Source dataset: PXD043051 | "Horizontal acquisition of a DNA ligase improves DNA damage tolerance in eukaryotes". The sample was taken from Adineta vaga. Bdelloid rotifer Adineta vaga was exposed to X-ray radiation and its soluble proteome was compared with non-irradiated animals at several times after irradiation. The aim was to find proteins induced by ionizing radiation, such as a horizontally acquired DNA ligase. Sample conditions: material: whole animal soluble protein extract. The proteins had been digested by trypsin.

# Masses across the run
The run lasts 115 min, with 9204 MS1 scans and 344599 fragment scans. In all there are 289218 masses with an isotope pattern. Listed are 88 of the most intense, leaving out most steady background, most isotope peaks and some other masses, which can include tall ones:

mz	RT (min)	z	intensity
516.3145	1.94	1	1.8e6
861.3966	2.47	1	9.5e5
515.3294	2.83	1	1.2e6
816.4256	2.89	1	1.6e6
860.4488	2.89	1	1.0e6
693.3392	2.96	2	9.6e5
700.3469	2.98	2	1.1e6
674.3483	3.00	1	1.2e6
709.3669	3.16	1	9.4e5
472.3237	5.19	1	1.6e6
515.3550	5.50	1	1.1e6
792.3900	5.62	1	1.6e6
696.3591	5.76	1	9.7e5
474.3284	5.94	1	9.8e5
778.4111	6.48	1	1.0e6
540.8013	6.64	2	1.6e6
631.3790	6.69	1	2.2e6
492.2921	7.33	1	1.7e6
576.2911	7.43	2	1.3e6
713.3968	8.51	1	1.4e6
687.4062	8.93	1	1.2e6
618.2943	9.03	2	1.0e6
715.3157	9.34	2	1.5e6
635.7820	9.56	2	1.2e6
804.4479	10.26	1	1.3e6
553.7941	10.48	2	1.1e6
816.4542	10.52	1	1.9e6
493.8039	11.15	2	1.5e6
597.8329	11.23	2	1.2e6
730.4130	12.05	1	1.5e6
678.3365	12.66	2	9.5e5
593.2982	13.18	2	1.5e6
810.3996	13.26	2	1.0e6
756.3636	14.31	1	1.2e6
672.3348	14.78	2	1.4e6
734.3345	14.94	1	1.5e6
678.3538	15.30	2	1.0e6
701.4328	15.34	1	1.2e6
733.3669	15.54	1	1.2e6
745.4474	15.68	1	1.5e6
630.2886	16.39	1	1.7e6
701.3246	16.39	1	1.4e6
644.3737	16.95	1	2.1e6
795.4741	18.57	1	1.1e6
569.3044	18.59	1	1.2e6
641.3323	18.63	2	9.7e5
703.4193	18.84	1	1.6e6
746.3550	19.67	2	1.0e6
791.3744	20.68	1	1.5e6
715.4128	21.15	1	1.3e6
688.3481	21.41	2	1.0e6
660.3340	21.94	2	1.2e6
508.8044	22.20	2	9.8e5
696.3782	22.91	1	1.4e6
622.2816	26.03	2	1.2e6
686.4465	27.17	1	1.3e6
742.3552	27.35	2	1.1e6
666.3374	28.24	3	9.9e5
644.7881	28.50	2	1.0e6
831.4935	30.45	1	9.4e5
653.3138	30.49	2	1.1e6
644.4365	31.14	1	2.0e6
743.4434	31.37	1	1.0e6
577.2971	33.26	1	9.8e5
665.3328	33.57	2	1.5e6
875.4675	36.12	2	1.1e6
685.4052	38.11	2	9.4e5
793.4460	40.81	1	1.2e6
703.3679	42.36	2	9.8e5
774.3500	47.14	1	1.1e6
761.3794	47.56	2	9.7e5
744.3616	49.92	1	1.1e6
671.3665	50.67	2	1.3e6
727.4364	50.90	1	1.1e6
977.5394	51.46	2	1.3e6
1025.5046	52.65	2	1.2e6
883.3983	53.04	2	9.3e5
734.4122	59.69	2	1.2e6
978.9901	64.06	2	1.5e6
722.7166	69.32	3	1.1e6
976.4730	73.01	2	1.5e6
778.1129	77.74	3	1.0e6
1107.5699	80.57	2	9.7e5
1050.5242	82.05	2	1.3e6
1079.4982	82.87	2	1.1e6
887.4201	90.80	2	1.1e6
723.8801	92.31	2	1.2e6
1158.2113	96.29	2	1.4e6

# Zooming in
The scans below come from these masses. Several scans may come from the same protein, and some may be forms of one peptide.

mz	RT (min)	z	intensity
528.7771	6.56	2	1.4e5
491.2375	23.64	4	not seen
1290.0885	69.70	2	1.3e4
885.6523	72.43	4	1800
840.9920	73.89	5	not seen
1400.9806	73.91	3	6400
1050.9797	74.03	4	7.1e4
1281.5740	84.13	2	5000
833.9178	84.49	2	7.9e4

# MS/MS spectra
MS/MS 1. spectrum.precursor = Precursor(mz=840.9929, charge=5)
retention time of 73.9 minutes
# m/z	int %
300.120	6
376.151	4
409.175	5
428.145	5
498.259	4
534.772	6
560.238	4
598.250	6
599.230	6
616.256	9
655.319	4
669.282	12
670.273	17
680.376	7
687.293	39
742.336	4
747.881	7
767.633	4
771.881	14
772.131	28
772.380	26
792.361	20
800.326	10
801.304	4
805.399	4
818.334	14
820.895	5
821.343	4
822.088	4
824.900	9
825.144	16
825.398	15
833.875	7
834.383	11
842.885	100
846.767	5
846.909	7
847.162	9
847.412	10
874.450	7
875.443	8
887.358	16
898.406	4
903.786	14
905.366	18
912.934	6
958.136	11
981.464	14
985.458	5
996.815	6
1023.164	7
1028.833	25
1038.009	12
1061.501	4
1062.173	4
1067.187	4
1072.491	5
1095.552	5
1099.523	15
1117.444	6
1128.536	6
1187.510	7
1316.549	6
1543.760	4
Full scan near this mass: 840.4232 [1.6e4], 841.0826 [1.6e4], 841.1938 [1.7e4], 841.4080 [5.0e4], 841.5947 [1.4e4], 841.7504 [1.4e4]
Potential peptides:
1) QLDGSDAMSPDPDYSSAYLILHTDNPSLEGHGHSFTIGR, probable, 90%
Source protein: Mitochondrial enolase superfamily member 1 (XAT740_LOCUS46027, A0A815ZPY9, Adineta ricciae)
Assignments: y6 (680.376), y8 (874.450), y10^2 (534.772), y14^2 (747.881), y17^2 (912.934), y18^2 (981.464), y19^2 (1038.009), y22^3 (822.088), y25^3 (903.786), y26^3 (958.136), y28^3 (1028.833), y29^3 (1067.187), y30^3 (1099.523), y31^3 (1128.536), b6 (616.256), b7 (687.293), b8 (818.334), b9 (905.366), b11 (1117.444), b6-18 (598.250), b6-17 (599.230), b7-18 (669.282), b7-17 (670.273), b8-18 (800.326), b8-17 (801.304), b9-18 (887.358), SPD internal (300.120), PDY internal (376.151), YSSA internal (409.175)

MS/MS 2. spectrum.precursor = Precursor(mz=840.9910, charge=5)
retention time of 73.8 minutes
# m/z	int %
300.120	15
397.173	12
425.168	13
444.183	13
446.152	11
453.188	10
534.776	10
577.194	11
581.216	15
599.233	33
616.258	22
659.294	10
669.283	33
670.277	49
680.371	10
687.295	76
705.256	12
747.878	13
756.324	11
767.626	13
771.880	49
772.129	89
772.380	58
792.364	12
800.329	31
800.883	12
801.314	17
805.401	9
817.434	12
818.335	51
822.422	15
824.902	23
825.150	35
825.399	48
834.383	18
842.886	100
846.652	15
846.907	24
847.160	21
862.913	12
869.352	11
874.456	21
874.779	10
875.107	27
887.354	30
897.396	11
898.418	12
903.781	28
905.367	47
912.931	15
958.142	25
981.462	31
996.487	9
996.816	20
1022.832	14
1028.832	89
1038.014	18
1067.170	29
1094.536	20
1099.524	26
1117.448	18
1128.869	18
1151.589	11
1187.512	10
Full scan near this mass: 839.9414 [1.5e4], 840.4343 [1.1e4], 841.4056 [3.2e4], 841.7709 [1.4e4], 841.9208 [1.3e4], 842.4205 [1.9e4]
The same precursor as scan 1 and at about the same time. The peaks in common include that scan's y17^2, y18^2, y19^2, y25^3, y26^3, y28^3, y29^3 and y30^3.
Potential peptides:
1) QLDGSDAMSPDPDYSSAYLILHTDNPSLEGHGHSFTIGR, secure, 99%
Source protein: Mitochondrial enolase superfamily member 1 (XAT740_LOCUS46027, A0A815ZPY9, Adineta ricciae)
Assignments: y6 (680.371), y7 (817.434), y8 (874.456), y10^2 (534.776), y14^2 (747.878), y17^2 (912.931), y18^2 (981.462), y19^2 (1038.014), y20^2 (1094.536), y24^3 (874.779), y25^3 (903.781), y26^3 (958.142), y27^3 (996.487), y28^3 (1028.832), y29^3 (1067.170), y30^3 (1099.524), b6 (616.258), b7 (687.295), b8 (818.335), b9 (905.367), b11 (1117.448), b4-17 (397.173), b6-17 (599.233), b7-18 (669.283), b7-17 (670.277), b8-18 (800.329), b8-17 (801.314), b9-18 (887.354), SPD internal (300.120), PDPD internal (425.168), y24^3 13C (875.107), y27^3 13C (996.816)

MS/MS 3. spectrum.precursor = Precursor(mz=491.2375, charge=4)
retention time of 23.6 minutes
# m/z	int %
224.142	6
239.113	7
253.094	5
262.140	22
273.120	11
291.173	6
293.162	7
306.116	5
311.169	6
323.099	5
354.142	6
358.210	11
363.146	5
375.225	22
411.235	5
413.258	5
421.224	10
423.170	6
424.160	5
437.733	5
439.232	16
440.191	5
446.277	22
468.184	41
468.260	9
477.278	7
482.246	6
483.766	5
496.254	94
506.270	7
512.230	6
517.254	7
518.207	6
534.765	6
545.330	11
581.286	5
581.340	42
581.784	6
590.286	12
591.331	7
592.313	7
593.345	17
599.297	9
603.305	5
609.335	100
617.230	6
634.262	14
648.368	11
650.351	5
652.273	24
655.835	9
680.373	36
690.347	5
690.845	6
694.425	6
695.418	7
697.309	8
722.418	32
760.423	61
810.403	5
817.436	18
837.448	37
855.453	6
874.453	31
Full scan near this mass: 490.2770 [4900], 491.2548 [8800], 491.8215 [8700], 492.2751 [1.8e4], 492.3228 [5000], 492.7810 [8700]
Relative to scan 2, the neutral mass is about 2239.00 Da lighter. Recurring here: that scan's y6, y7, y8 and y10^2.
Potential peptides:
1) HTDNPSLEGHGHSFTIGR, secure, 99%
Source protein: Mitochondrial enolase superfamily member 1 (XAT740_LOCUS46027, A0A815ZPY9, Adineta ricciae)
Assignments: y4 (446.277), y5 (593.345), y6 (680.373), y7 (817.436), y8 (874.453), y8^2 (437.733), y10^2 (534.765), y11^2 (599.297), y12^2 (655.835), b2 (239.113), b3 (354.142), b4 (468.184), b6 (652.273), y11-18^2 (590.286), y13-18^2 (690.347), y13-17^2 (690.845), b6-18 (634.262), a4 (440.191)

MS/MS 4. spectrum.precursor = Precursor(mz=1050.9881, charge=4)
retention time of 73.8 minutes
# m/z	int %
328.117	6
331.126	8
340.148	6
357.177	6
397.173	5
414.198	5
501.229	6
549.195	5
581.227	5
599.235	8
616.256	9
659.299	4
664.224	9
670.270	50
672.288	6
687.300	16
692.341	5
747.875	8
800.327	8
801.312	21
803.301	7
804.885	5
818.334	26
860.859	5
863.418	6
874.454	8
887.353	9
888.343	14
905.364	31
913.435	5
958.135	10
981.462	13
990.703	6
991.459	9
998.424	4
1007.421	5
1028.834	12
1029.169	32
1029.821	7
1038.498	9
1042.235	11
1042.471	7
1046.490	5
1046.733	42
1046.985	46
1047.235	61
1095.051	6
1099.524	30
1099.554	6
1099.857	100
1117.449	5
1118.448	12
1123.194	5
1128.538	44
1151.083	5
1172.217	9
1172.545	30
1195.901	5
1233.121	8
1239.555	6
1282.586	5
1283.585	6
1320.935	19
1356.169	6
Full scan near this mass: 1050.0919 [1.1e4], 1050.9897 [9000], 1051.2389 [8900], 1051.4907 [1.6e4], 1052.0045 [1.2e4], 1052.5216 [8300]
The same neutral mass as scan 2, at another charge and at about the same time. Recurring here: scan 2's b9, b11, y8, y14^2, y18^2, y26^3, y28^3 and y30^3.
Potential peptides:
1) QLDGSDAMSPDPDYSSAYLILHTDNPSLEGHGHSFTIGR, probable, 90%
Source protein: Mitochondrial enolase superfamily member 1 (XAT740_LOCUS46027, A0A815ZPY9, Adineta ricciae)
Assignments: y8 (874.454), y14^2 (747.875), y15^2 (804.885), y18^2 (981.462), y19^3 (692.341), y21^2 (1151.083), y26^3 (958.135), y28^3 (1028.834), y30^3 (1099.524), y31^3 (1128.538), y32^3 (1172.217), y33^3 (1195.901), y37^4 (990.703), b3 (357.177), b4 (414.198), b5 (501.229), b6 (616.256), b7 (687.300), b8 (818.334), b9 (905.364), b11 (1117.449), b23^2 (1239.555), b3-17 (340.148), b4-17 (397.173), b6-17 (599.235), b7-17 (670.270), b8-18 (800.327), b8-17 (801.312), b9-18 (887.353), b9-17 (888.343), a7 (659.299), precursor-18^4 (1046.490), precursor-17^4 (1046.733), TDN internal (331.126), y28^3 13C (1029.169), precursor-17^4 13C (1046.985), precursor-17^4 13C2 (1047.235), y30^3 13C (1099.857), y32^3 13C (1172.545)

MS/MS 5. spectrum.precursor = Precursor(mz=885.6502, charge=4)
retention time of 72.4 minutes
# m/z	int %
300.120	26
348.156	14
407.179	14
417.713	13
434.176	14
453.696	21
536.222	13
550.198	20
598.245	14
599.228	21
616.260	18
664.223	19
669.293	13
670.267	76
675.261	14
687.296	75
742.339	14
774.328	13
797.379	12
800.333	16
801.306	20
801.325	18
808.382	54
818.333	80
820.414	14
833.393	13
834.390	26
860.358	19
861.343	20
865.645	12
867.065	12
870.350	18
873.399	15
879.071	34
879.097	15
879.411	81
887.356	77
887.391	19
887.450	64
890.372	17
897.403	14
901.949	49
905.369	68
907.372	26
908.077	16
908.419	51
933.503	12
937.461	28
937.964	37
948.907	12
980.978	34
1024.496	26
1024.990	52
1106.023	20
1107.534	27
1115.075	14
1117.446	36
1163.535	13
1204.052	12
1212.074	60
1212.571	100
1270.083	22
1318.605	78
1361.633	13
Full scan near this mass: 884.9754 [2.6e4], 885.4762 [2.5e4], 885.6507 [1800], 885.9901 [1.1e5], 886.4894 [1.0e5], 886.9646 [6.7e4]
Relative to scan 2, this peptide measures about 661.35 Da lighter. Recurring here: scan 2's b6, b7, b8, b9 and b11. Moved by the same mass, divided by the ion's charge: that scan's y28^3 to 808.382 (y22^3 here), y30^3 to 879.071 (y24^3 here).
Potential peptides:
1) QLDGSDAMSPDPDYSSAYLILHTDNPSLEGHGH, probable, 90%
Source protein: Mitochondrial enolase superfamily member 1 (XAT740_LOCUS46027, A0A815ZPY9, Adineta ricciae)
Assignments: y4 (407.179), y5 (536.222), y8 (833.393), y15^2 (820.414), y16^2 (901.949), y17^2 (937.461), y18^2 (980.978), y19^2 (1024.496), y20^2 (1106.023), y21^2 (1163.535), y22^2 (1212.074), y22^3 (808.382), y24^3 (879.071), y25^2 (1361.633), y25^3 (908.077), b6 (616.260), b7 (687.296), b8 (818.333), b9 (905.369), b11 (1117.446), b6-18 (598.245), b6-17 (599.228), b7-18 (669.293), b7-17 (670.267), b8-18 (800.333), b8-17 (801.306), b9-18 (887.356), SPD internal (300.120), PDPDYS internal (675.261), y24^3 13C (879.411), y25^3 13C (908.419), y17^2 13C (937.964), y19^2 13C (1024.990), y22^2 13C (1212.571)

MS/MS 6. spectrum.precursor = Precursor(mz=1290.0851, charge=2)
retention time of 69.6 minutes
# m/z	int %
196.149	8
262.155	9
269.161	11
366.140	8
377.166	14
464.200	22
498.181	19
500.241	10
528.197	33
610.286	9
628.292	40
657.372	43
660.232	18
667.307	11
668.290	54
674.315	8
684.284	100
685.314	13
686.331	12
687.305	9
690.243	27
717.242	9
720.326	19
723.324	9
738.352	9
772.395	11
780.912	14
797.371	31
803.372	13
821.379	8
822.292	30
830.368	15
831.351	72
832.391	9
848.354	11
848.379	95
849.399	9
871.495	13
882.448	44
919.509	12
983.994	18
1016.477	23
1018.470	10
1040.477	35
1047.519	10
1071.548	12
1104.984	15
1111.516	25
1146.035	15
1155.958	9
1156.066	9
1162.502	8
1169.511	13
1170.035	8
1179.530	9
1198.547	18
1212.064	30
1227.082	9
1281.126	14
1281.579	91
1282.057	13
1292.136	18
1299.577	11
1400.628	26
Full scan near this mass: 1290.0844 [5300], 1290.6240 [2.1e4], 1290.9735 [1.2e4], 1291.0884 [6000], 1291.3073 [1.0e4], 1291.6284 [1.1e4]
Potential peptides:
1) QLEEQGYPAYTTSAGWLGYSDDK, secure, 99%
Source protein: Mitochondrial enolase superfamily member 1 (XAT740_LOCUS46027, A0A815ZPY9, Adineta ricciae)
Assignments: y3 (377.166), y4 (464.200), y6 (684.284), y7 (797.371), y9 (1040.477), y10 (1111.516), y11 (1198.547), y12 (1299.577), y13 (1400.628), y20^2 (1104.984), y21^2 (1169.511), b4 (500.241), b5 (628.292), b6 (685.314), b7 (848.379), b9 (1016.477), b10 (1179.530), b5-18 (610.286), b6-18 (667.307), b6-17 (668.290), b7-18 (830.368), b7-17 (831.351), b10-17 (1162.502), precursor-17^2 (1281.579)

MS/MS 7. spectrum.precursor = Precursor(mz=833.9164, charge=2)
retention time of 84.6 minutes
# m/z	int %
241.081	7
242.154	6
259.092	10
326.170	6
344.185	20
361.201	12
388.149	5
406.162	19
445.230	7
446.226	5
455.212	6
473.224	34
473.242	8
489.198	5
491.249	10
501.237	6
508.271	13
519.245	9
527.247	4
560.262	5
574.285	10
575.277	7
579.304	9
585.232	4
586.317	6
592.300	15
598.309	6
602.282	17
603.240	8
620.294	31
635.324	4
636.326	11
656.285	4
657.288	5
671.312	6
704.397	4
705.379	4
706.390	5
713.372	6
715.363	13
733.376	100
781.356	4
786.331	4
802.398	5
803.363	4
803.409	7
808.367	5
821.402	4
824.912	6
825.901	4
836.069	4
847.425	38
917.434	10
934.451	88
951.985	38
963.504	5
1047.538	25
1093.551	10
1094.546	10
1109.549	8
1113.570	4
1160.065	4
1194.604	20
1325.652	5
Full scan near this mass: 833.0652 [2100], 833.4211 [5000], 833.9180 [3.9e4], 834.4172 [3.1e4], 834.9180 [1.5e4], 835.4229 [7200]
Potential peptides:
1) TLEEFISNPGAFWR, secure, 99%
Source protein: Mitochondrial enolase superfamily member 1 (XAT740_LOCUS46027, A0A815ZPY9, Adineta ricciae)
Assignments: y2 (361.201), y3 (508.271), y4 (579.304), y5 (636.326), y7 (847.425), y9 (1047.538), y10 (1194.604), b3 (344.185), b4 (473.224), b5 (620.294), b6 (733.376), b8 (934.451), b3-18 (326.170), b4-18 (455.212), b5-18 (602.282), b6-18 (715.363), b7-18 (802.398), b8-17 (917.434), a4 (445.230), a5 (592.300), a6 (705.379), precursor-18^2 (824.912), EE-18 internal (241.081), EE internal (259.092), EEF-18 internal (388.149), EEF internal (406.162), LEEF internal (519.245)

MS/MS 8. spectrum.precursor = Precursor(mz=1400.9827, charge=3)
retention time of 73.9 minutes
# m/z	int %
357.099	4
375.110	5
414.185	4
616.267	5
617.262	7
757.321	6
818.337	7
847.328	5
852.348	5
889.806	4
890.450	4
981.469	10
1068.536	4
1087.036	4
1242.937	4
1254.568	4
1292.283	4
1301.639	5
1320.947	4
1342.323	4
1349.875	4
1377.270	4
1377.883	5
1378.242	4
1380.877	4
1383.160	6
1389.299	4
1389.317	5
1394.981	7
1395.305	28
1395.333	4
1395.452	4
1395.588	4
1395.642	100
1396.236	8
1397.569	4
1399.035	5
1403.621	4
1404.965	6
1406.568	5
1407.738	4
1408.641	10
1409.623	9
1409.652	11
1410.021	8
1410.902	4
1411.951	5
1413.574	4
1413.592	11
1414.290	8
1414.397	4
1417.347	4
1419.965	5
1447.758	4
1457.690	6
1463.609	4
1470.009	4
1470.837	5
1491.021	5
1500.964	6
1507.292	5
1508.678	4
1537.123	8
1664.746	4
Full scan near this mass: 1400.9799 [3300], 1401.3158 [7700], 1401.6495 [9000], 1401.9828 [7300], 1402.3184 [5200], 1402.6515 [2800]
The same neutral mass as scan 1, at another charge and at about the same time. Shared peaks include scan 1's b6, b8 and y18^2.
Potential peptides:
1) QLDGSDAMSPDPDYSSAYLILHTDNPSLEGHGHSFTIGR, uncertain, 60%
2) something unlisted, uncertain, 40%
Source protein: Mitochondrial enolase superfamily member 1 (XAT740_LOCUS46027, A0A815ZPY9, Adineta ricciae), if the peptide is right
Assignments: y10 (1068.536), y18^2 (981.469), b6 (616.267), b8 (818.337), precursor-18^3 (1394.981), precursor-17^3 (1395.305)

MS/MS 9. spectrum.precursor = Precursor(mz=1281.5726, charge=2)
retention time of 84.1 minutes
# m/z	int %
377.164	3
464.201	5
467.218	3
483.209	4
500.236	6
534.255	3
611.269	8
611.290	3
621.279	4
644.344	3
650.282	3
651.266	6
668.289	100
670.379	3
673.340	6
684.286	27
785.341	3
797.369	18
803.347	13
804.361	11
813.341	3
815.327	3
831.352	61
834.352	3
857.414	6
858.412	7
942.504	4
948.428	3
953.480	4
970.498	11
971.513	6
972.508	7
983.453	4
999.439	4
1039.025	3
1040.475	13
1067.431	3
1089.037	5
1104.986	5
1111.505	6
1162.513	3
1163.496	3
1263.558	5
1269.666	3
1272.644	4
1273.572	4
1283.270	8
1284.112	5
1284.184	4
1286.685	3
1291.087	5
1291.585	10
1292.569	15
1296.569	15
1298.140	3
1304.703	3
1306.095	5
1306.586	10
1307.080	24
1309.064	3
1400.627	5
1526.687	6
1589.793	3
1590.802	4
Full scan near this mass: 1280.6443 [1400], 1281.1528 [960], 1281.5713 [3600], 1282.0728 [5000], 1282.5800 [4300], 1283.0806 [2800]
Compared with scan 6, this peptide measures about 17.03 Da lighter. Shared peaks include that scan's y3, y4, y6, y7, y9, y10, y13 and y20^2. Shifted by that mass: that scan's b4 to 483.209, b5 to 611.269, b6 to 668.289, b7 to 831.352, b9 to 999.439.
Potential peptides:
1) [-17.0265]-QLEEQGYPAYTTSAGWLGYSDDK, secure, 99%
Source protein: Mitochondrial enolase superfamily member 1 (XAT740_LOCUS46027, A0A815ZPY9, Adineta ricciae)
Assignments: y3 (377.164), y4 (464.201), y6 (684.286), y7 (797.369), y8 (983.453), y9 (1040.475), y10 (1111.505), y13 (1400.627), y20^2 (1104.986), b4 (483.209), b5 (611.269), b6 (668.289), b7 (831.352), b9 (999.439), b10 (1162.513), b11 (1263.558), b6-18 (650.282), b6-17 (651.266), b7-18 (813.341), LEEQ internal (500.236), PAYTT internal (534.255)

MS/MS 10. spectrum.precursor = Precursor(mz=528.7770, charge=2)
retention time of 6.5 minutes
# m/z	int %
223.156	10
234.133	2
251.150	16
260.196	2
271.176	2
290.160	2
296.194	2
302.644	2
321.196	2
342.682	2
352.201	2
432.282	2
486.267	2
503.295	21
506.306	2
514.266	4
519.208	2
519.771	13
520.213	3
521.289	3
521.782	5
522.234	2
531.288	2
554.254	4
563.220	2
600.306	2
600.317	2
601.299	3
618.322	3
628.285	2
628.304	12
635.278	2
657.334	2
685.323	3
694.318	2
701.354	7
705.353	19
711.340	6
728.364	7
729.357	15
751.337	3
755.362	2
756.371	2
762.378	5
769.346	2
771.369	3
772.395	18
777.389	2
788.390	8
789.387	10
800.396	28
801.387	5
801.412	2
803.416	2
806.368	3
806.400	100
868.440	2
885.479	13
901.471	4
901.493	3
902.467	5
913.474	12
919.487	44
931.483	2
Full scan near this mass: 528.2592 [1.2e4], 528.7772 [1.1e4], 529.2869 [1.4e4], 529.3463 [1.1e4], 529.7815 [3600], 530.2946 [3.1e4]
Potential peptides:
1) HLTSDSQLR, secure, 99%
Source protein: Mitochondrial enolase superfamily member 1 (XAT740_LOCUS46027, A0A815ZPY9, Adineta ricciae)
Assignments: y4 (503.295), y5 (618.322), y6 (705.353), y7 (806.400), y8 (919.487), b2 (251.150), b3 (352.201), b5 (554.254), b7 (769.346), y2-17 (271.176), y4-17 (486.267), y5-18 (600.306), y5-17 (601.299), y7-18 (788.390), y8-18 (901.471), y8-17 (902.467), b7-18 (751.337), a2 (223.156), precursor-18^2 (519.771)

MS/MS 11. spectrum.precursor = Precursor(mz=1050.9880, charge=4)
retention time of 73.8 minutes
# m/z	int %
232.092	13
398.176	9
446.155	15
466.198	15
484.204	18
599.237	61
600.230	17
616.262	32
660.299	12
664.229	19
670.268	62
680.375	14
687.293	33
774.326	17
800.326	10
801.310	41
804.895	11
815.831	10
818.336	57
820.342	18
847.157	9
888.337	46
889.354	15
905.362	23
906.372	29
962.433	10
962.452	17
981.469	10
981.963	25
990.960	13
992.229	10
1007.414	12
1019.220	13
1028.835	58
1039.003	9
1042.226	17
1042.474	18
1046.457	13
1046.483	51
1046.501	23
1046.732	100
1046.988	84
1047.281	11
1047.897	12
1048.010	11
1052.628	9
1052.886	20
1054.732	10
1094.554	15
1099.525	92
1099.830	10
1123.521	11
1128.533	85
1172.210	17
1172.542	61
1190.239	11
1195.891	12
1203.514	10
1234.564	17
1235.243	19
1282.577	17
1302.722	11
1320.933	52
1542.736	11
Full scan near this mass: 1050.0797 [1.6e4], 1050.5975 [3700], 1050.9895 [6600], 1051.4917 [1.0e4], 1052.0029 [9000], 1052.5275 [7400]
Same precursor as scan 4 and at about the same time. Shared peaks include that scan's b9, y15^2, y18^2, y28^3, y30^3, y31^3, y32^3 and y33^3.
Potential peptides:
1) QLDGSDAMSPDPDYSSAYLILHTDNPSLEGHGHSFTIGR, probable, 90%
Source protein: Mitochondrial enolase superfamily member 1 (XAT740_LOCUS46027, A0A815ZPY9, Adineta ricciae)
Assignments: y6 (680.375), y15^2 (804.895), y18^2 (981.469), y20^2 (1094.554), y28^2 (1542.736), y28^3 (1028.835), y30^3 (1099.525), y31^3 (1128.533), y32^3 (1172.210), y33^3 (1195.891), b6 (616.262), b7 (687.293), b8 (818.336), b9 (905.362), b34^3 (1203.514), b5-17 (484.204), b6-17 (599.237), b7-17 (670.268), b8-18 (800.326), b8-17 (801.310), b9-17 (888.337), precursor-18^4 (1046.483), precursor-17^4 (1046.732), precursor-17^4 13C (1046.988), y32^3 13C (1172.542)

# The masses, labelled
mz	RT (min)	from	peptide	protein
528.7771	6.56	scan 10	HLTSDSQLR	Mitochondrial enolase superfamily member 1 (A0A815ZPY9)
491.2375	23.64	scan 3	HTDNPSLEGHGHSFTIGR	Mitochondrial enolase superfamily member 1 (A0A815ZPY9)
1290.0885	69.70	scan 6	QLEEQGYPAYTTSAGWLGYSDDK	Mitochondrial enolase superfamily member 1 (A0A815ZPY9)
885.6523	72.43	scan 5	QLDGSDAMSPDPDYSSAYLILHTDNPSLEGHGH	Mitochondrial enolase superfamily member 1 (A0A815ZPY9)
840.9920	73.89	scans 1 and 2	QLDGSDAMSPDPDYSSAYLILHTDNPSLEGHGHSFTIGR	Mitochondrial enolase superfamily member 1 (A0A815ZPY9)
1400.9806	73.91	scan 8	QLDGSDAMSPDPDYSSAYLILHTDNPSLEGHGHSFTIGR (uncertain)	Mitochondrial enolase superfamily member 1 (A0A815ZPY9), if the peptide is right
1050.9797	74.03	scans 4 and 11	QLDGSDAMSPDPDYSSAYLILHTDNPSLEGHGHSFTIGR	Mitochondrial enolase superfamily member 1 (A0A815ZPY9)
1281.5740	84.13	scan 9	[-17.0265]-QLEEQGYPAYTTSAGWLGYSDDK	Mitochondrial enolase superfamily member 1 (A0A815ZPY9)
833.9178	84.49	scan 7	TLEEFISNPGAFWR	Mitochondrial enolase superfamily member 1 (A0A815ZPY9)

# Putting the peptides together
- Scans 1, 2, 3, 4, 5, 6, 7, 9, 10 and 11: 6 peptides of Mitochondrial enolase superfamily member 1 (XAT740_LOCUS46027, A0A815ZPY9, Adineta ricciae). These scans cover residues 25-63, 83-105 and 184-206 of its 441 residues. Scan 8 may belong here too.